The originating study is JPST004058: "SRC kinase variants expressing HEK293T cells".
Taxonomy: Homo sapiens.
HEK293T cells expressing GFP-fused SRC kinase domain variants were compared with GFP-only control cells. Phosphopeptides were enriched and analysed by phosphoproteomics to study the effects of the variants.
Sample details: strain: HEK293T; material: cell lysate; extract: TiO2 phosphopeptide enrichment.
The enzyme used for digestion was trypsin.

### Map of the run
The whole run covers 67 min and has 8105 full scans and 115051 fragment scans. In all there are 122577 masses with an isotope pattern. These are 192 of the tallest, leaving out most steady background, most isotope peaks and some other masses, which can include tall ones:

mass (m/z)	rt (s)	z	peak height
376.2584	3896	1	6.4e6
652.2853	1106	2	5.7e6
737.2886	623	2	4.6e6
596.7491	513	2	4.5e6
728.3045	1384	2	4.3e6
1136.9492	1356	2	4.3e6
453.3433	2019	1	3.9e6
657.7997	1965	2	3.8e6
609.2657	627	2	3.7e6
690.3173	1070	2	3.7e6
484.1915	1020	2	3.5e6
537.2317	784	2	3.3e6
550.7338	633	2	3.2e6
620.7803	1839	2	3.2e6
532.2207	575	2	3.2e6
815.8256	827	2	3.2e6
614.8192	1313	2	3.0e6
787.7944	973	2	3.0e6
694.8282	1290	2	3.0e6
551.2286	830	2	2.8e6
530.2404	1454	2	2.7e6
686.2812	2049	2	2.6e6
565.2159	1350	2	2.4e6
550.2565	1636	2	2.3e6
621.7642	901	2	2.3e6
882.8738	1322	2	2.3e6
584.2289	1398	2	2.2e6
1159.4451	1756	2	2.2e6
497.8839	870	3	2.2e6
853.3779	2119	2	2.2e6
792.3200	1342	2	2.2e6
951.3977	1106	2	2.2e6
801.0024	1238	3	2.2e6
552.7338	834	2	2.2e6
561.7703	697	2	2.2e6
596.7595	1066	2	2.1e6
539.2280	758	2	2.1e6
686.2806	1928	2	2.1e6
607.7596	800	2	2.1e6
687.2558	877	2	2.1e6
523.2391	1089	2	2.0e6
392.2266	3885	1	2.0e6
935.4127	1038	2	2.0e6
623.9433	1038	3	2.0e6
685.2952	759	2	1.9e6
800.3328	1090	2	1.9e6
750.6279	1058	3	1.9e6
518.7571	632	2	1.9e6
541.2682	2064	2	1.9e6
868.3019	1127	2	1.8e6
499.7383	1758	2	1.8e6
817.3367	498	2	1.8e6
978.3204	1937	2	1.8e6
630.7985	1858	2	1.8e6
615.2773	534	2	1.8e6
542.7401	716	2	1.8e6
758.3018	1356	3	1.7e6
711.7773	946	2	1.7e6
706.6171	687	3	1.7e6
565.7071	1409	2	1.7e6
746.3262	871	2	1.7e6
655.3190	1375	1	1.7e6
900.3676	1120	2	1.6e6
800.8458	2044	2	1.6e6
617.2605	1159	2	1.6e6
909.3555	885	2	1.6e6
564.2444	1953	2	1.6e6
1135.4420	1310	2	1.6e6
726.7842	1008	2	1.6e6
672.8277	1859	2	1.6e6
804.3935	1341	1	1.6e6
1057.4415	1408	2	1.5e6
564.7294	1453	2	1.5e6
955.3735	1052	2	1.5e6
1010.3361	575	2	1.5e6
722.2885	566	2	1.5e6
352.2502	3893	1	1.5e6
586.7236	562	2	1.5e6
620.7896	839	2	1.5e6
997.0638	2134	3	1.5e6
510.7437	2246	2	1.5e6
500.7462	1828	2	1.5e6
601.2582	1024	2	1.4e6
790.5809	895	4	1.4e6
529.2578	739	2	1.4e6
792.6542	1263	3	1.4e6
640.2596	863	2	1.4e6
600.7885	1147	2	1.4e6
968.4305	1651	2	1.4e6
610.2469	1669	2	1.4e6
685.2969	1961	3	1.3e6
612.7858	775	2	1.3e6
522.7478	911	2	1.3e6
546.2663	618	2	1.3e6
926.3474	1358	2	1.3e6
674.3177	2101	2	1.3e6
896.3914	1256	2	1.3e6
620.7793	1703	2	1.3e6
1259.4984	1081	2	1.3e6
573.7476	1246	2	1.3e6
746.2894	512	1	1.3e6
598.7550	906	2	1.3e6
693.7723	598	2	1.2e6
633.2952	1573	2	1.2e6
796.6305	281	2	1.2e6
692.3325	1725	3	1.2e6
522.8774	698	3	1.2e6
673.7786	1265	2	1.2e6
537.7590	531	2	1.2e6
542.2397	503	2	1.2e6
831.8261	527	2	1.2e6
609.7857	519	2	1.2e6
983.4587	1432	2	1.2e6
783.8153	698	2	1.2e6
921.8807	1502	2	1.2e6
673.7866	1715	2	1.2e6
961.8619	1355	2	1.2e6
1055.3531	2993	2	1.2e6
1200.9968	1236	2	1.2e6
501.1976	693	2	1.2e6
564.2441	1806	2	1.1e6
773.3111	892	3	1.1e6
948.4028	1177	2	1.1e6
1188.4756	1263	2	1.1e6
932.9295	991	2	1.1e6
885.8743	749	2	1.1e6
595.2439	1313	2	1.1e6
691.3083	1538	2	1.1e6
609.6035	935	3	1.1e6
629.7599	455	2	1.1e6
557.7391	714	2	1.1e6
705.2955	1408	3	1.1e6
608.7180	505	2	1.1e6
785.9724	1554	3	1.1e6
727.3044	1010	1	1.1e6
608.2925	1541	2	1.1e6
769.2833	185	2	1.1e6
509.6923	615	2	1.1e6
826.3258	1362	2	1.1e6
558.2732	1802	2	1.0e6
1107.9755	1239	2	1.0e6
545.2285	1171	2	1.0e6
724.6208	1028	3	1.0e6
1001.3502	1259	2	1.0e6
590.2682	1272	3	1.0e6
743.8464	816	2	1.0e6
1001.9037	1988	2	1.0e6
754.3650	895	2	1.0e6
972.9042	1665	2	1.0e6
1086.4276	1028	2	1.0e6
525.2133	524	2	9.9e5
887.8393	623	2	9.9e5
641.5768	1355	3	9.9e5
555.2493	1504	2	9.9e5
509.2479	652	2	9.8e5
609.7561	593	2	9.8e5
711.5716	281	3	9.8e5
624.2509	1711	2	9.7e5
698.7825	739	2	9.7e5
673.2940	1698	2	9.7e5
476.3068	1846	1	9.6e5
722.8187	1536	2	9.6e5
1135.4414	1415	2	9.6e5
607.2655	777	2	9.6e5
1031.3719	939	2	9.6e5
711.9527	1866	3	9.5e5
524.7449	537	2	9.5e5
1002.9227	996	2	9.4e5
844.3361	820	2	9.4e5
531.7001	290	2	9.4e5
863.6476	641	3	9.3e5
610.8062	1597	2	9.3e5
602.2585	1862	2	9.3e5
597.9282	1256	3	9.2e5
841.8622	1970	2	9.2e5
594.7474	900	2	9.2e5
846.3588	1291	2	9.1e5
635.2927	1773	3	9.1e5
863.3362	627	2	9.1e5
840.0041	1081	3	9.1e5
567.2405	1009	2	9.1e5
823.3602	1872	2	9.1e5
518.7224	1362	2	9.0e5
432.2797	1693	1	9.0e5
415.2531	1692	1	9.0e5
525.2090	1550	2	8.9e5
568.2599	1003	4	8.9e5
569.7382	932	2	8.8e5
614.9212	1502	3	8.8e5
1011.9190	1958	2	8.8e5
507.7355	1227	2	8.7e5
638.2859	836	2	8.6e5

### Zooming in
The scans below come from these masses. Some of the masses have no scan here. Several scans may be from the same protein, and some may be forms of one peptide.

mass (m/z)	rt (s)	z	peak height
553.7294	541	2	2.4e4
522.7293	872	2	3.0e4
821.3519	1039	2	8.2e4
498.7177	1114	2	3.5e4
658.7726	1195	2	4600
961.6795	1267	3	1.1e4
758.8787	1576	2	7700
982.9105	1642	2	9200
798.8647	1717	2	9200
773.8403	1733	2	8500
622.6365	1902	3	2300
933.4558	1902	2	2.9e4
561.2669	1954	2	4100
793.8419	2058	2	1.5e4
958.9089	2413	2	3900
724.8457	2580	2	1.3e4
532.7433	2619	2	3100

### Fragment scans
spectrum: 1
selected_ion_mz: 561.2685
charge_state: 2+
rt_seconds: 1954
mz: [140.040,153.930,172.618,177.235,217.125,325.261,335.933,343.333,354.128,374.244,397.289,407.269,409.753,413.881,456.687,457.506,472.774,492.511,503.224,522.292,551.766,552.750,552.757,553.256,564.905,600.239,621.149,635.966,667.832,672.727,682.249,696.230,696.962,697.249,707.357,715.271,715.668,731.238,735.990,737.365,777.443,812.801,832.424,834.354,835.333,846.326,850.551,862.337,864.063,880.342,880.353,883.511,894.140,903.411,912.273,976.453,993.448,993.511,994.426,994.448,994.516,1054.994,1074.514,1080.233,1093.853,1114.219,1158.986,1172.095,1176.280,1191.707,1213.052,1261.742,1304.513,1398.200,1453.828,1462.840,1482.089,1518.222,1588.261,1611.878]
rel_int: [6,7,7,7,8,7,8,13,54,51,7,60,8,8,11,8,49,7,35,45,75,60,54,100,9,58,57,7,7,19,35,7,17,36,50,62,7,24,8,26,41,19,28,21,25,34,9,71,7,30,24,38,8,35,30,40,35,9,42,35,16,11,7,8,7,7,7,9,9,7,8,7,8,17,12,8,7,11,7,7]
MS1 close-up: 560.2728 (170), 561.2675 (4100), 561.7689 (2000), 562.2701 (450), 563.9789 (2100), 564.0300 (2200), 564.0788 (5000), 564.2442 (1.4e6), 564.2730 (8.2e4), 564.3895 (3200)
Marked peaks: y3 at 407.269, y4 at 522.292, y6 at 880.353, y7 at 993.448, b4 at 600.239, b5 at 715.271, b6 at 862.337, b5-H2O at 697.249, p-NH3 2+ at 552.757, y7 13C at 994.448
Peptide call: KIY[Phospho]DDFLK
How sure: 99%
From: PCNA-interacting partner (PARPBP, Q9NWS1)

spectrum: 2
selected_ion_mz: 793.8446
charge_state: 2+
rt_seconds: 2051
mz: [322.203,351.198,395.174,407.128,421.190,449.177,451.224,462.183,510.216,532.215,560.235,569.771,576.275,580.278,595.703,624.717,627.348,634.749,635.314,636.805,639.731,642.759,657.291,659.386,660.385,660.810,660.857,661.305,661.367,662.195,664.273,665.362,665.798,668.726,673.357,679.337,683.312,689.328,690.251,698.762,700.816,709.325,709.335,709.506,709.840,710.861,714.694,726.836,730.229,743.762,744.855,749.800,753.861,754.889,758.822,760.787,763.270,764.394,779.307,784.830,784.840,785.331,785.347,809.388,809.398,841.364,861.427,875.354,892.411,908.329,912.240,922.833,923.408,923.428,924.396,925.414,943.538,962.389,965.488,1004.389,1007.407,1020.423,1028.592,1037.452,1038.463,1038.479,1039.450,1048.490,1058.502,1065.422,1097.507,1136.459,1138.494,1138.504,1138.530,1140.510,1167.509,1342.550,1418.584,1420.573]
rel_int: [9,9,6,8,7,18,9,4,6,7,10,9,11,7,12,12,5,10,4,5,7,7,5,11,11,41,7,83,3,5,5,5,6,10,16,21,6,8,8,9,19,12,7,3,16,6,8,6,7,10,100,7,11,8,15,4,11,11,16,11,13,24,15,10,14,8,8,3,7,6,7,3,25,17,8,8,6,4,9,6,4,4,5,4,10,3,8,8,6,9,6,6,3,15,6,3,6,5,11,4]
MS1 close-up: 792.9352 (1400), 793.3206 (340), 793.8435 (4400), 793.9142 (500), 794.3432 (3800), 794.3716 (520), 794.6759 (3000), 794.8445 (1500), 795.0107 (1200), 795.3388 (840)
Marked peaks: y3 at 451.224, y4 at 580.278, y5 at 679.337, y7 at 923.408, y8 at 1037.452, y9 at 1138.504, y11 at 1418.584, b4 at 449.177, b6 at 664.273, b7 at 779.307, b8 at 908.329, b9 at 1007.407, b10 at 1136.459, y8-NH3 at 1020.423, y8-H2O 2+ at 510.216, y11-H3PO4 2+ at 660.810, y12-H3PO4 2+ at 709.335, y12-NH3 2+ at 749.800, b4-H3PO4 at 351.198, b5-H2O at 532.215, b10-H3PO4 at 1038.479, b11-H3PO4 at 1167.509, p-H3PO4 2+ at 744.855, p-H2O 2+ at 784.840, p-NH3 2+ at 785.331, p-H2O 2+ 13C at 785.347
Peptide call: APS[Phospho]LTNDEVEEFR
How sure: 99%
From: Probable ATP-dependent RNA helicase DDX10 (DDX10, Q13206)

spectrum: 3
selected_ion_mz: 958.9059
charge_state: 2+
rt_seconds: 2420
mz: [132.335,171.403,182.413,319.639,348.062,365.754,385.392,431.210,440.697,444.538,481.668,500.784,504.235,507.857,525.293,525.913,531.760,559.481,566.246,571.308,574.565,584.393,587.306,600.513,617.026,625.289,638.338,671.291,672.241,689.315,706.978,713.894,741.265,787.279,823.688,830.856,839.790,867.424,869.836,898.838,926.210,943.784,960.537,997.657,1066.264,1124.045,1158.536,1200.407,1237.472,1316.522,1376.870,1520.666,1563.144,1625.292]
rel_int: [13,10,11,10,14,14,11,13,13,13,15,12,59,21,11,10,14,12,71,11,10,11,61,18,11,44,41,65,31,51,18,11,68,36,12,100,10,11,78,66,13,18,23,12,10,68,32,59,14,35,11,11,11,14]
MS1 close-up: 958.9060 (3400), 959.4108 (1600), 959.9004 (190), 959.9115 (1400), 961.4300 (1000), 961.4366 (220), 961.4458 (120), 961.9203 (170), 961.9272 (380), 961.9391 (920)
Marked peaks: y5 at 672.241, y11 at 1316.522, b10 at 1158.536, y3-NH3 at 431.210, y6-H2O at 741.265, b6-NH3 at 671.291
Peptide call: QETELSPEMISS[Phospho]GSWR
How sure: 30%
Other contenders: QETELSPEMISSGS[Phospho]WR (20%); QETELSPEMIS[Phospho]SGSWR (10%)
From: Phenylalanine--tRNA ligase alpha subunit (FARSA, Q9Y285), if the peptide is right

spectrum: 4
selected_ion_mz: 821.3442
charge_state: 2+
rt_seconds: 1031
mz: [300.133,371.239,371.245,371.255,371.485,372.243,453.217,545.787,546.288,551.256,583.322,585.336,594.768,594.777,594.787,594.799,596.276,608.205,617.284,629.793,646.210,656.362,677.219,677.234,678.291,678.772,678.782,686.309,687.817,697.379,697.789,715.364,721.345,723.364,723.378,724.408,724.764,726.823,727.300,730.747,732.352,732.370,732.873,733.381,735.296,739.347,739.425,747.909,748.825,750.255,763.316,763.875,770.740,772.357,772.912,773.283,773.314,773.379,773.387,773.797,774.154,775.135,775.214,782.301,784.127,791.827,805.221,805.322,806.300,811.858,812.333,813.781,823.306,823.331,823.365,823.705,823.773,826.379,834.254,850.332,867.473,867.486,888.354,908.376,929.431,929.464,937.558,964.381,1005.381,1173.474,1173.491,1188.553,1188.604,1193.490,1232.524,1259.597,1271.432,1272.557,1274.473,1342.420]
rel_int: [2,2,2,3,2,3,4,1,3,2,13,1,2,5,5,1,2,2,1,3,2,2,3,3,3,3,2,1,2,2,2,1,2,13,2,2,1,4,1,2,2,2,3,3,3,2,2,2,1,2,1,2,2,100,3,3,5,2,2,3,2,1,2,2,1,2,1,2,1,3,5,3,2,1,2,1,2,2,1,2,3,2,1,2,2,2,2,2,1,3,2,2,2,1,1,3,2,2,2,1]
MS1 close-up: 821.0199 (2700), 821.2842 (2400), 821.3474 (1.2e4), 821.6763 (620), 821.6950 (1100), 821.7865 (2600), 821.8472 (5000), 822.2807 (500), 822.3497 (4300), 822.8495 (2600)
Marked peaks: y3 at 371.239, y5 at 583.322, y6 at 739.425, y8 at 867.486, y11 at 1188.553, y11 2+ at 594.777, y12 2+ at 678.291, y13 2+ at 735.296, b6 at 608.205, b7 at 775.214, b12 at 1271.432, y11-H3PO4 2+ at 545.787, y13-H3PO4 2+ at 686.309, b5-H3PO4 at 453.217, b7-H3PO4 at 677.234, b12-H3PO4 at 1173.474, p-H3PO4 2+ at 772.357, p-H2O 2+ at 812.333
Peptide call: TANS[Phospho]PGS[Phospho]GARPDPVR
How sure: 98%
From: Probable ATP-dependent RNA helicase DDX10 (DDX10, Q13206)

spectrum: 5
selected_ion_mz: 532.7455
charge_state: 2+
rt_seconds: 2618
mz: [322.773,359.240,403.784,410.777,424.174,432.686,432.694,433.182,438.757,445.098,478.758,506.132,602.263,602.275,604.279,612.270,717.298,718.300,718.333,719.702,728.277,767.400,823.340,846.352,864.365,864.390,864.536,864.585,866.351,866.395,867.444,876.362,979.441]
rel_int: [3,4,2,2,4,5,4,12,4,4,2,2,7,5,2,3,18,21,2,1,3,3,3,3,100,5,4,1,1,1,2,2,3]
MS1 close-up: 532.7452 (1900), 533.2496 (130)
Marked peaks: y3 at 359.240, y4 at 602.275, y5 at 717.298, y6 at 864.365, y6 2+ at 432.686, y6-H2O at 846.352, y6-NH3 2+ at 424.174, internal FDY[Phospho] at 506.132
Peptide call: SIFDY[Phospho]ALR
How sure: 99%
From: Phosphoinositide 3-kinase regulatory subunit 4 (PIK3R4, Q99570)

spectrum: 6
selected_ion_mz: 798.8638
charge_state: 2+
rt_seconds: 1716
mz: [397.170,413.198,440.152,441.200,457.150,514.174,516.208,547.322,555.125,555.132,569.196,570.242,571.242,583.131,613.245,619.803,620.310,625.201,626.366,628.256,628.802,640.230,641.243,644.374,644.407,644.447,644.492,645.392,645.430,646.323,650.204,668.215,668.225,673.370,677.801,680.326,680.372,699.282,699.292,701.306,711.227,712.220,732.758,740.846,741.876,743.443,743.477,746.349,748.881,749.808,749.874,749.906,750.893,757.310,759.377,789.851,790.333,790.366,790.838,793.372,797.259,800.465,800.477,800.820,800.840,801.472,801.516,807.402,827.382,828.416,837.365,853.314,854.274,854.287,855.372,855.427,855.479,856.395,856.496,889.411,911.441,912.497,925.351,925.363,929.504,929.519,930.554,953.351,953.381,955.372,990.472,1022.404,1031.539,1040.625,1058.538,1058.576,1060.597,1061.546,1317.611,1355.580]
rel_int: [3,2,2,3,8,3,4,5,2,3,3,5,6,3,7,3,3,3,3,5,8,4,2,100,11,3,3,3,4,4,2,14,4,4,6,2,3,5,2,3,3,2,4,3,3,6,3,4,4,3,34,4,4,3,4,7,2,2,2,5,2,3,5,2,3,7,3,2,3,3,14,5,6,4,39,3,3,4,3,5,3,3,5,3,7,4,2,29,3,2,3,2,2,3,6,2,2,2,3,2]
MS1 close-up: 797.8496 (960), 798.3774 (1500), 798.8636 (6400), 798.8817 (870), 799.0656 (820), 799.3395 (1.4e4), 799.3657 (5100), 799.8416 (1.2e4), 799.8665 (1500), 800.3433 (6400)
Marked peaks: y5 at 547.322, y6 at 644.374, y7 at 743.443, y8 at 800.465, y9 at 929.504, y12 2+ at 677.801, b5 at 668.215, b6 at 797.259, b7 at 854.287, b8 at 953.351, y6-H2O at 626.366, b4-H3PO4 at 441.200, b5-H3PO4 at 570.242, b5-H2O at 650.204, b6-H3PO4 at 699.282, b8-H3PO4 at 855.372, a8 at 925.363, p-H3PO4 2+ at 749.874, p-H2O 2+ at 789.851, internal ES[Phospho]EE at 555.132
Peptide call: LES[Phospho]EEEGVPSTAIR
How sure: 99%
From: Cyclin-dependent kinase 1 (CDK1, P06493)

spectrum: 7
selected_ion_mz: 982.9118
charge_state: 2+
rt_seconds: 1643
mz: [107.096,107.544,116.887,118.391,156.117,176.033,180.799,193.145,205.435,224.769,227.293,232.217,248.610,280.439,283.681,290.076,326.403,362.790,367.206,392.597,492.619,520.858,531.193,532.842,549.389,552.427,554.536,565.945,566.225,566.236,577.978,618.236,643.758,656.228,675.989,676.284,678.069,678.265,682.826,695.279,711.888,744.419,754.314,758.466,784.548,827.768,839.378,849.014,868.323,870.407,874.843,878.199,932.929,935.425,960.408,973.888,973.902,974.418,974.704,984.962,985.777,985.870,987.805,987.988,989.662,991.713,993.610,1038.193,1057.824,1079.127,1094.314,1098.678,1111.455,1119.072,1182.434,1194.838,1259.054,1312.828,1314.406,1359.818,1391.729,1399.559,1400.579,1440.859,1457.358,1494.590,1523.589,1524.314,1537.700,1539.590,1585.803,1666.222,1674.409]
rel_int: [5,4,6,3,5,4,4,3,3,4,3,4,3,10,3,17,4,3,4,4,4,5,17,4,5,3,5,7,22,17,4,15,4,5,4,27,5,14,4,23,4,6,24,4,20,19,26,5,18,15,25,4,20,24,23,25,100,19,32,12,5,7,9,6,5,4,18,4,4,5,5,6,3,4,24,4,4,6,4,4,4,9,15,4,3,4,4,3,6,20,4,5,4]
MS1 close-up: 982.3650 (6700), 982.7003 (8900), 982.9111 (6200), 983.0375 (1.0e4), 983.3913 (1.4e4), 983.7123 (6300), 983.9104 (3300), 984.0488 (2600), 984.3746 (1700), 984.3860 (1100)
Marked peaks: b2 at 290.076, b4 at 566.225, b5 at 695.279, b12 at 1539.590, p-H2O 2+ at 973.902
Peptide call: EC[Carbamidomethyl]YLEGDQTSLY[Phospho]HAAK
How sure: 40%
Other contenders: EC[Carbamidomethyl]YLEGDQTS[Phospho]LYHAAK (30%); EC[Carbamidomethyl]YLEGDQT[Phospho]SLYHAAK (10%)
From: Vacuolar protein sorting-associated protein 33A (VPS33A, Q96AX1), if the peptide is right

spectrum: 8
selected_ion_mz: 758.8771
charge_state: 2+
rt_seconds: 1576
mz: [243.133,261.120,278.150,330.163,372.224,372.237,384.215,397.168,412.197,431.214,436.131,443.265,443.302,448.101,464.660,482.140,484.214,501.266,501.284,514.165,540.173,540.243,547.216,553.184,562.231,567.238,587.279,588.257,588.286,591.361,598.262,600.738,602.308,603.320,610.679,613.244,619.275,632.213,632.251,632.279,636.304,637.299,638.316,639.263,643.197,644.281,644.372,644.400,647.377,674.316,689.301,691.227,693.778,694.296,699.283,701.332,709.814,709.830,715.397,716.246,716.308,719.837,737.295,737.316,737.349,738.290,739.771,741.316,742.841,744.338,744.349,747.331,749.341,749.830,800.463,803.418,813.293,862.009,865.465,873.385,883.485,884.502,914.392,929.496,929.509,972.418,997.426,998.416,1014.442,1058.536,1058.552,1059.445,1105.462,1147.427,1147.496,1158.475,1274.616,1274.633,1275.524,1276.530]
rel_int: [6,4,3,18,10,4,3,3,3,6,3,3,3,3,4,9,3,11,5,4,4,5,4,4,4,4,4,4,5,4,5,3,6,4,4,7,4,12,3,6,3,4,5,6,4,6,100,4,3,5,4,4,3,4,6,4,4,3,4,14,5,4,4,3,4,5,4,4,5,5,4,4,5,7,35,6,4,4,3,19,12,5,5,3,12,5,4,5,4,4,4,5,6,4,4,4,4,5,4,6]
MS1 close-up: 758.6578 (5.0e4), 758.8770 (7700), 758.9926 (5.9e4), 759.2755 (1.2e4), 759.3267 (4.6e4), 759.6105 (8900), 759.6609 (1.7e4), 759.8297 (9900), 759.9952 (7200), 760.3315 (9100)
Against scan 6, this peptide measures about 79.97 Da lighter. Shared peaks include scan 6's y6, y8 and y9. Shifted by that mass: that scan's b8 to 873.385.
Marked peaks: y6 at 644.372, y7 2+ at 372.224, y8 at 800.463, y9 at 929.509, y10 at 1058.552, y12 at 1274.616, b2 at 243.133, b3 at 330.163, b5 at 588.257, b8 at 873.385, y4-NH3 at 443.265, b6-H2O at 699.283
Peptide call: LESEEEGVPSTAIR
How sure: 99%
From: Cyclin-dependent kinase 1 (CDK1, P06493)

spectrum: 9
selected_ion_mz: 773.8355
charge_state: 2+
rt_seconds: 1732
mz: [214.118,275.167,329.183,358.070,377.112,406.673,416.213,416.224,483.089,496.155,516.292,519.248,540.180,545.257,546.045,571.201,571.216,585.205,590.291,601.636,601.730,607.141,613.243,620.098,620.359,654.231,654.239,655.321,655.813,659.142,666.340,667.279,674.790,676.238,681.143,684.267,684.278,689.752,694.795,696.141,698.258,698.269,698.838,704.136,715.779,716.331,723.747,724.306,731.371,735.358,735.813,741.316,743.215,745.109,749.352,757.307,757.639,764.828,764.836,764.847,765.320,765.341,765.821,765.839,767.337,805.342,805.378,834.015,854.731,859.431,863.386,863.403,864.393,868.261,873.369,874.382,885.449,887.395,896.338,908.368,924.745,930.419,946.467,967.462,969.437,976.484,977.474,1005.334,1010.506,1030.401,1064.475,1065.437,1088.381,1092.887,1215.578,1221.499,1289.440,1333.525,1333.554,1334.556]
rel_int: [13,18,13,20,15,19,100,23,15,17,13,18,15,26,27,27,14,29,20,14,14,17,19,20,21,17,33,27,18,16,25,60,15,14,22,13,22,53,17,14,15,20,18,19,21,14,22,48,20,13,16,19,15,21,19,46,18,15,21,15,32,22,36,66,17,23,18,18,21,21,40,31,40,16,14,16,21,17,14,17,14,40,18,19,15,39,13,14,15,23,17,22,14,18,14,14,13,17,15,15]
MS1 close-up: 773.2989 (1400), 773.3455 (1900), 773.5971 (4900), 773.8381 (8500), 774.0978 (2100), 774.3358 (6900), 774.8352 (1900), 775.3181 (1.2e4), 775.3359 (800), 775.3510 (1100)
Marked peaks: y2 at 275.167, y7 at 863.386, y8 at 976.484, y10 at 1333.554, y10 2+ at 667.279, y11 2+ at 724.306, b2 at 214.118, b4 at 571.201, b5 at 684.278, b8 at 1088.381, y3-NH3 at 329.183, y6-H2O at 716.331, y11-NH3 2+ at 715.779, p-H2O 2+ at 764.828, p-NH3 2+ at 765.320, p-NH3 2+ 13C at 765.821, y7 13C at 864.393, y10 13C at 1334.556
Peptide call: VNNY[Phospho]IEDC[Carbamidomethyl]IAQK
How sure: 99%
From: Vacuolar protein sorting-associated protein 33A (VPS33A, Q96AX1)

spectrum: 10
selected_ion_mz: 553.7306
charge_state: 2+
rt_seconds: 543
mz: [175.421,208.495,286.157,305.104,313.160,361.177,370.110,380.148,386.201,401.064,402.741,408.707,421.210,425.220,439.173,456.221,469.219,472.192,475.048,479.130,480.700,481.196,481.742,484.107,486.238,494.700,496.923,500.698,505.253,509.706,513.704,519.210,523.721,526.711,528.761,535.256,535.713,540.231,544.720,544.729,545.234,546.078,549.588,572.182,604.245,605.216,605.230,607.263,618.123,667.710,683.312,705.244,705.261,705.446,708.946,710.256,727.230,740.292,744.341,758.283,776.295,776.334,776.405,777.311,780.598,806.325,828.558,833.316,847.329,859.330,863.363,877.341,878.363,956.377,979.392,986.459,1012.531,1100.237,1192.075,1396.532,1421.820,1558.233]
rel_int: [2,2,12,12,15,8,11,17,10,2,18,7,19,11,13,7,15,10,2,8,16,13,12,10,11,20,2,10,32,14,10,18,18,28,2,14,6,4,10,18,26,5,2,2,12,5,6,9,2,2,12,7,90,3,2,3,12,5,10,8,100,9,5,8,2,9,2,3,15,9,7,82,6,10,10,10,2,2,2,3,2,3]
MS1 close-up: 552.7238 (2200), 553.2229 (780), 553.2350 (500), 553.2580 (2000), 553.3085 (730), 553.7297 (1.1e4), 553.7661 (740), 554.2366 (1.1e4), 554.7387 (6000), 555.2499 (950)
Marked peaks: y3 at 361.177, y5 at 705.261, y6 at 776.295, y7 at 877.341, y7 2+ at 439.173, y6-H2O at 758.283, y7-H2O at 859.330, y8-H2O 2+ at 480.700, y9-NH3 2+ at 509.706, p-H2O 2+ at 544.720
Peptide call: AGTTATY[Phospho]EGR
How sure: 90%
From: Plakophilin-2 (PKP2, Q99959)

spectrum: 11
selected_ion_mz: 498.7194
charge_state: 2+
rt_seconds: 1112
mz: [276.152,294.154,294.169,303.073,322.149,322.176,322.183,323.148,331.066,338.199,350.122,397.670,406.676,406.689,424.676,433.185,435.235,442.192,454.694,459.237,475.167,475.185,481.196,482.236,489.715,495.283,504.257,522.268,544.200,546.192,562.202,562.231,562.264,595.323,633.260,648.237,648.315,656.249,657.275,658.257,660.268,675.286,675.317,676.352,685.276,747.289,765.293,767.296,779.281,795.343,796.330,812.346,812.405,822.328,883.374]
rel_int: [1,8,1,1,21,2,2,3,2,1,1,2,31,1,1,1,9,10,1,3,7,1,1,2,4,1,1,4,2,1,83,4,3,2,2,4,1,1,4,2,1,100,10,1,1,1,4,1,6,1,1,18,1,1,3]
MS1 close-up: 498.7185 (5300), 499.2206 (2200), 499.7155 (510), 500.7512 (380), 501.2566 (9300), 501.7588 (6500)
Marked peaks: y3 at 475.167, y4 at 562.202, y5 at 675.286, y6 at 812.346, y6 2+ at 406.676, y7 at 883.374, y7 2+ at 442.192, b3 at 322.149, b4 at 435.235, b5 at 522.268, b6 at 765.293, b7 at 822.328, y4-H2O at 544.200, y5-H2O at 657.275, y5-NH3 at 658.257, y6-H2O 2+ at 397.670, y7-H2O 2+ at 433.185, b5-H2O at 504.257, b6-H2O at 747.289, a3 at 294.154, p-H2O 2+ at 489.715
Peptide call: [Acetyl]-AAHLSY[Phospho]GR
How sure: 99%
From: Vacuolar protein sorting-associated protein 33A (VPS33A, Q96AX1)

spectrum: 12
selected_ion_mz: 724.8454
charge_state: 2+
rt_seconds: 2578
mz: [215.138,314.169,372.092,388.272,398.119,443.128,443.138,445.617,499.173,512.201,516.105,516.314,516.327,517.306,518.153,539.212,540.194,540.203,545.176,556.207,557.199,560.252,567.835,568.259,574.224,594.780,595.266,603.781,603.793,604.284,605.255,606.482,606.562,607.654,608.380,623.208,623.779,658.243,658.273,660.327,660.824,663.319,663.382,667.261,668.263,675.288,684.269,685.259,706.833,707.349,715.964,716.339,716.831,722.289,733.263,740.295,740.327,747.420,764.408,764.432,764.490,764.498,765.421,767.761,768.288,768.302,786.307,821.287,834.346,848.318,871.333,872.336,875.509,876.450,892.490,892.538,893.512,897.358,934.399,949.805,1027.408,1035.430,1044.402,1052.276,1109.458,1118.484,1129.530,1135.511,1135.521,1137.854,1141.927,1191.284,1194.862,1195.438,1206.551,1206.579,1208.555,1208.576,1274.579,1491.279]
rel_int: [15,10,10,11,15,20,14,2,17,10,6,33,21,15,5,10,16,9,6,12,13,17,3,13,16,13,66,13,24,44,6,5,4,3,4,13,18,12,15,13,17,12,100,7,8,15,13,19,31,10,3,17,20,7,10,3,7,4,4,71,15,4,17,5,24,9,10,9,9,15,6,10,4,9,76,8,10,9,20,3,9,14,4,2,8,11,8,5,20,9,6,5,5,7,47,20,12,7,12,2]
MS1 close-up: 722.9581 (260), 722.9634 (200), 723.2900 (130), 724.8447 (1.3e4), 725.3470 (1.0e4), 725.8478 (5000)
Marked peaks: y4 at 516.314, y5 at 663.382, y6 at 764.432, y7 at 892.490, y8 at 1135.521, y8 2+ at 568.259, y9 at 1206.551, y9 2+ at 603.781, y10 2+ at 660.327, b3 at 314.169, b4 at 557.199, b5 at 685.259, b6 at 786.307, b10 at 1274.579, y8-NH3 at 1118.484, y9-H2O 2+ at 594.780, y9-NH3 2+ at 595.266, b6-H2O at 768.302, b8-H2O at 1044.402, a2 at 215.138, p-NH3 2+ at 716.339, y10 2+ 13C at 660.824
Peptide call: ELAY[Phospho]QTFEVLR
How sure: 99%
From: Probable ATP-dependent RNA helicase DDX10 (DDX10, Q13206)

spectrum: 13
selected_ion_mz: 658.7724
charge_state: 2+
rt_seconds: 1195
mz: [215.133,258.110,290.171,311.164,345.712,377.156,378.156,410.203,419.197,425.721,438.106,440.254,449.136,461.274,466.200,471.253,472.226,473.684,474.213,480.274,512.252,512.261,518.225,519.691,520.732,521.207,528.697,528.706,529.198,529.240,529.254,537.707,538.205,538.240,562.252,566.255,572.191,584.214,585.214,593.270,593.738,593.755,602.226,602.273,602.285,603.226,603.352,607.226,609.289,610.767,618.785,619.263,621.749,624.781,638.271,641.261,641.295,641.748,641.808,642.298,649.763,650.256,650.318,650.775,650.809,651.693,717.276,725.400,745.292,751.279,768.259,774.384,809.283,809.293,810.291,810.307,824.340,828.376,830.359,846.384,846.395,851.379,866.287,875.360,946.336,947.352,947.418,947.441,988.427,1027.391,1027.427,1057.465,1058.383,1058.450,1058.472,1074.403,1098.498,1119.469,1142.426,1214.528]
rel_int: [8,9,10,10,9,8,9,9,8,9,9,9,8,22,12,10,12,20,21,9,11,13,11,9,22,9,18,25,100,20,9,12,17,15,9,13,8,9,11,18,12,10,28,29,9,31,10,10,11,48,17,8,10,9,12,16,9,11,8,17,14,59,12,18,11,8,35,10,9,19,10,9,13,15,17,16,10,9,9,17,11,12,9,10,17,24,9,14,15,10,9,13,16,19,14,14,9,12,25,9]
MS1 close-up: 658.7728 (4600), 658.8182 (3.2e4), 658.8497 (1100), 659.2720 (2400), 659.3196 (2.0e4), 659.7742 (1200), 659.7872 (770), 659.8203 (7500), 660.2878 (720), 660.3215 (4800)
Marked peaks: y3 at 419.197, y4 at 566.255, y5 at 809.283, y6 at 946.336, y6 2+ at 473.684, y7 at 1074.403, y7 2+ at 537.707, y8 2+ at 602.226, b5 at 751.279, b7 at 1027.391, b8 at 1142.426, y7-H2O 2+ at 528.697, y7-NH3 2+ at 529.198, p-H2O 2+ at 649.763, p-NH3 2+ at 650.256
Peptide call: IEQHY[Phospho]FEDR
How sure: 99%
From: Metaxin-2 (MTX2, O75431)

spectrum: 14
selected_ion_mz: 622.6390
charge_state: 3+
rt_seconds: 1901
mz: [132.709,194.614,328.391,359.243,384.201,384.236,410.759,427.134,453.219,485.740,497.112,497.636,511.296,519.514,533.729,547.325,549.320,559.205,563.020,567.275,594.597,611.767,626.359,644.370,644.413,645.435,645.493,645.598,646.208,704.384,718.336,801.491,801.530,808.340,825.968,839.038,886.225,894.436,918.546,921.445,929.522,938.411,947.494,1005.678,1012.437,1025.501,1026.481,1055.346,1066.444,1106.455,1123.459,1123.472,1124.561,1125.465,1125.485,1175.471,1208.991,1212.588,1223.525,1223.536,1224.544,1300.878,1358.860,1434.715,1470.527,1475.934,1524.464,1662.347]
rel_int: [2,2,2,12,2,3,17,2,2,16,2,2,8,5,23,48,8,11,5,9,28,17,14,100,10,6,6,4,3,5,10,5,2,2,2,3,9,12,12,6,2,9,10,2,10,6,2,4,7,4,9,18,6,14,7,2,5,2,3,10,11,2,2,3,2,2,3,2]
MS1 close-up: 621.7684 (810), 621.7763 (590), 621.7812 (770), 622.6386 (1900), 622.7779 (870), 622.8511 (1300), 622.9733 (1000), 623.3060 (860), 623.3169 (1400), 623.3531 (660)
Compared with scan 6, the neutral mass is about 269.18 Da heavier. Shared peaks include scan 6's y5, y6 and y9. Shifted by that mass: scan 6's b6 to 1066.444 (b8 here), b7 to 1123.472 (b9 here).
Marked peaks: y3 at 359.243, y5 at 547.325, y6 at 644.370, y9 at 929.522, b8 at 1066.444, b8 2+ at 533.729, b9 at 1123.472, b10 2+ at 611.767, y6-H2O at 626.359, b9-H3PO4 at 1025.501, b9-NH3 at 1106.455, b10-H3PO4 at 1124.561
Peptide call: IRLES[Phospho]EEEGVPSTAIR
How sure: 90%
From: Cyclin-dependent kinase 1 (CDK1, P06493)

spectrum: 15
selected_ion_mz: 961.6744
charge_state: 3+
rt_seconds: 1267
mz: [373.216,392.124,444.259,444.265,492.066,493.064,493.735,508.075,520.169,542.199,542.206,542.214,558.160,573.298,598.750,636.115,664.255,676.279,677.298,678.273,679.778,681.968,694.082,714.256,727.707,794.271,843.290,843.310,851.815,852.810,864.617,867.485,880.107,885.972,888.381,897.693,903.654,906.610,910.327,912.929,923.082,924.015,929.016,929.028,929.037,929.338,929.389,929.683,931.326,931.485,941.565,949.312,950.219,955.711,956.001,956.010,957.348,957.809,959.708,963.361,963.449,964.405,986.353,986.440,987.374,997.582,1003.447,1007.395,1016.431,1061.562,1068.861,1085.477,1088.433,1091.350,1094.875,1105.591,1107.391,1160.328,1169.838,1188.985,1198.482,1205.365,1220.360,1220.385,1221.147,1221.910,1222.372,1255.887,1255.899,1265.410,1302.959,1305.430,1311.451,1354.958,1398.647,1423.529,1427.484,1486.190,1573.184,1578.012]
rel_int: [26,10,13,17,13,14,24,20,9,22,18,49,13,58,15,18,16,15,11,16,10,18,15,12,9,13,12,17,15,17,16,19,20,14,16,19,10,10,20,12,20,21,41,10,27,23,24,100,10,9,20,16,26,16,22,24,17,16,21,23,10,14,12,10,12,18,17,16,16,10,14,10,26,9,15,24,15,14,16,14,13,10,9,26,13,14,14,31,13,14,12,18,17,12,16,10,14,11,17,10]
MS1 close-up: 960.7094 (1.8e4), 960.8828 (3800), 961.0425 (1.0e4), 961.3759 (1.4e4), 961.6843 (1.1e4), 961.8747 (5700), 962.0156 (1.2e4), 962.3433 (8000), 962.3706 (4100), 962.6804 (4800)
Marked peaks: y3 at 373.216, y4 at 444.259, y5 at 573.298, y8 at 986.353, y9 2+ at 542.214, y11 2+ at 664.255, y22 2+ at 1311.451, b4 at 520.169, b5 at 676.279, b9 at 1088.433, b12 at 1427.484, b12 2+ at 714.256, b14 2+ at 843.290, b16 2+ at 949.312, b20 2+ at 1220.385, b21 2+ at 1255.899, b23 2+ at 1354.958, y8-H3PO4 at 888.381, y12-H3PO4 2+ at 679.778, y22-NH3 2+ at 1302.959, b15-H3PO4 2+ at 851.815, p-H3PO4 3+ at 929.016, p-NH3 3+ at 956.001
Peptide call: TC[Carbamidomethyl]EERPAEDGS[Phospho]DEEDPDS[Phospho]MEAPTR
How sure: 98%
From: WD repeat-containing protein 55 (WDR55, Q9H6Y2)

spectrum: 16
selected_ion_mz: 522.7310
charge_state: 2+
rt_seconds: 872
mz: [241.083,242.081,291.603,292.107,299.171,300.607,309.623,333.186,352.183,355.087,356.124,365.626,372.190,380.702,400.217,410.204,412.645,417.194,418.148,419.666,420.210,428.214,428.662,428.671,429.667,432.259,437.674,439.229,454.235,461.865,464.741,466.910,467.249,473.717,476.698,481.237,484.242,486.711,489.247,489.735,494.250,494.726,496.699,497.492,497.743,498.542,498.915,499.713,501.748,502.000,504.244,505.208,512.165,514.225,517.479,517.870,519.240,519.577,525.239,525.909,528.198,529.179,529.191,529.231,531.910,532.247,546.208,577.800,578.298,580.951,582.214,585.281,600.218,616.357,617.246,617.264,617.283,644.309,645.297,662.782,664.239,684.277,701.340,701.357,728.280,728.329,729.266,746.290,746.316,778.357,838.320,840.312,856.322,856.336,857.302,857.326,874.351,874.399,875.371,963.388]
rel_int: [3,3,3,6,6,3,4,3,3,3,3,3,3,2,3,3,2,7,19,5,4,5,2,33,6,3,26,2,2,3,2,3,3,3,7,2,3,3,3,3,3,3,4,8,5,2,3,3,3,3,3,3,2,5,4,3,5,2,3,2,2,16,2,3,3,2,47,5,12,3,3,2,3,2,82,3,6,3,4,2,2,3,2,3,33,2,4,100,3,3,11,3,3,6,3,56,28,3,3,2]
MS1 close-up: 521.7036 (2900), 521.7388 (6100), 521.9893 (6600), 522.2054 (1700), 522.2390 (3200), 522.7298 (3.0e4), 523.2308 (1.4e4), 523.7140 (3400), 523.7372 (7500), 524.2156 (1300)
Marked peaks: y2 at 418.148, y3 at 546.208, y4 at 617.246, y5 at 746.290, y6 at 874.351, y6 2+ at 437.674, b3 at 299.171, b4 at 428.214, y3-H2O at 528.198, y3-NH3 at 529.179, y4-NH3 at 600.218, y4-NH3 2+ at 300.607, y5-H2O at 728.280, y5-NH3 at 729.266, y6-H2O at 856.336, y6-NH3 at 857.326, y6-H2O 2+ at 428.671, b4-H2O at 410.204, b5-H2O at 481.237, a4 at 400.217, p-NH3 2+ at 514.225
Peptide call: GLQEAQY[Phospho]R
How sure: 99%
From: Probable ATP-dependent RNA helicase DDX10 (DDX10, Q13206)

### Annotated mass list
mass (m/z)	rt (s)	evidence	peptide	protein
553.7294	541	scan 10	AGTTATY[Phospho]EGR	PKP2
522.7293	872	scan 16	GLQEAQY[Phospho]R	DDX10
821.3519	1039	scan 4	TANS[Phospho]PGS[Phospho]GARPDPVR	DDX10
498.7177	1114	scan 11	[Acetyl]-AAHLSY[Phospho]GR	VPS33A
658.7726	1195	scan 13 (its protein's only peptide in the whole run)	IEQHY[Phospho]FEDR	MTX2 (rests on one peptide)
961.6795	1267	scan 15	TC[Carbamidomethyl]EERPAEDGS[Phospho]DEEDPDS[Phospho]MEAPTR	WDR55
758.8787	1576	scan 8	LESEEEGVPSTAIR	CDK1
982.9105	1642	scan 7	EC[Carbamidomethyl]YLEGDQTSLY[Phospho]HAAK (only a guess)	VPS33A, if the peptide is right
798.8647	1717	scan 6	LES[Phospho]EEEGVPSTAIR	CDK1
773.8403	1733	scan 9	VNNY[Phospho]IEDC[Carbamidomethyl]IAQK	VPS33A
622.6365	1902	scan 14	IRLES[Phospho]EEEGVPSTAIR	CDK1
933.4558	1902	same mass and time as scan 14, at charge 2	IRLES[Phospho]EEEGVPSTAIR	CDK1
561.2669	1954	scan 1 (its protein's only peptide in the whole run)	KIY[Phospho]DDFLK	PARPBP (rests on one peptide)
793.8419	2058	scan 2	APS[Phospho]LTNDEVEEFR	DDX10
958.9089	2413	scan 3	QETELSPEMISS[Phospho]GSWR (only a guess)	FARSA, if the peptide is right
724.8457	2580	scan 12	ELAY[Phospho]QTFEVLR	DDX10
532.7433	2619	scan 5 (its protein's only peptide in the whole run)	SIFDY[Phospho]ALR	PIK3R4 (rests on one peptide)

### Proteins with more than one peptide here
- Scans 2, 4, 12 and 16: 4 peptides of Probable ATP-dependent RNA helicase DDX10 (DDX10, Q13206). These scans cover residues 4-18, 83-90, 152-162 and 537-549 of its 875 residues.
- Scans 6, 8 and 14: 2 peptides of Cyclin-dependent kinase 1 (CDK1, P06493). These scans cover residues 35-50 of its 297 residues.
- Scans 9 and 11: 2 peptides of Vacuolar protein sorting-associated protein 33A (VPS33A, Q96AX1). These scans cover residues 2-9 and 389-400 of its 596 residues. Scan 7 may belong here too.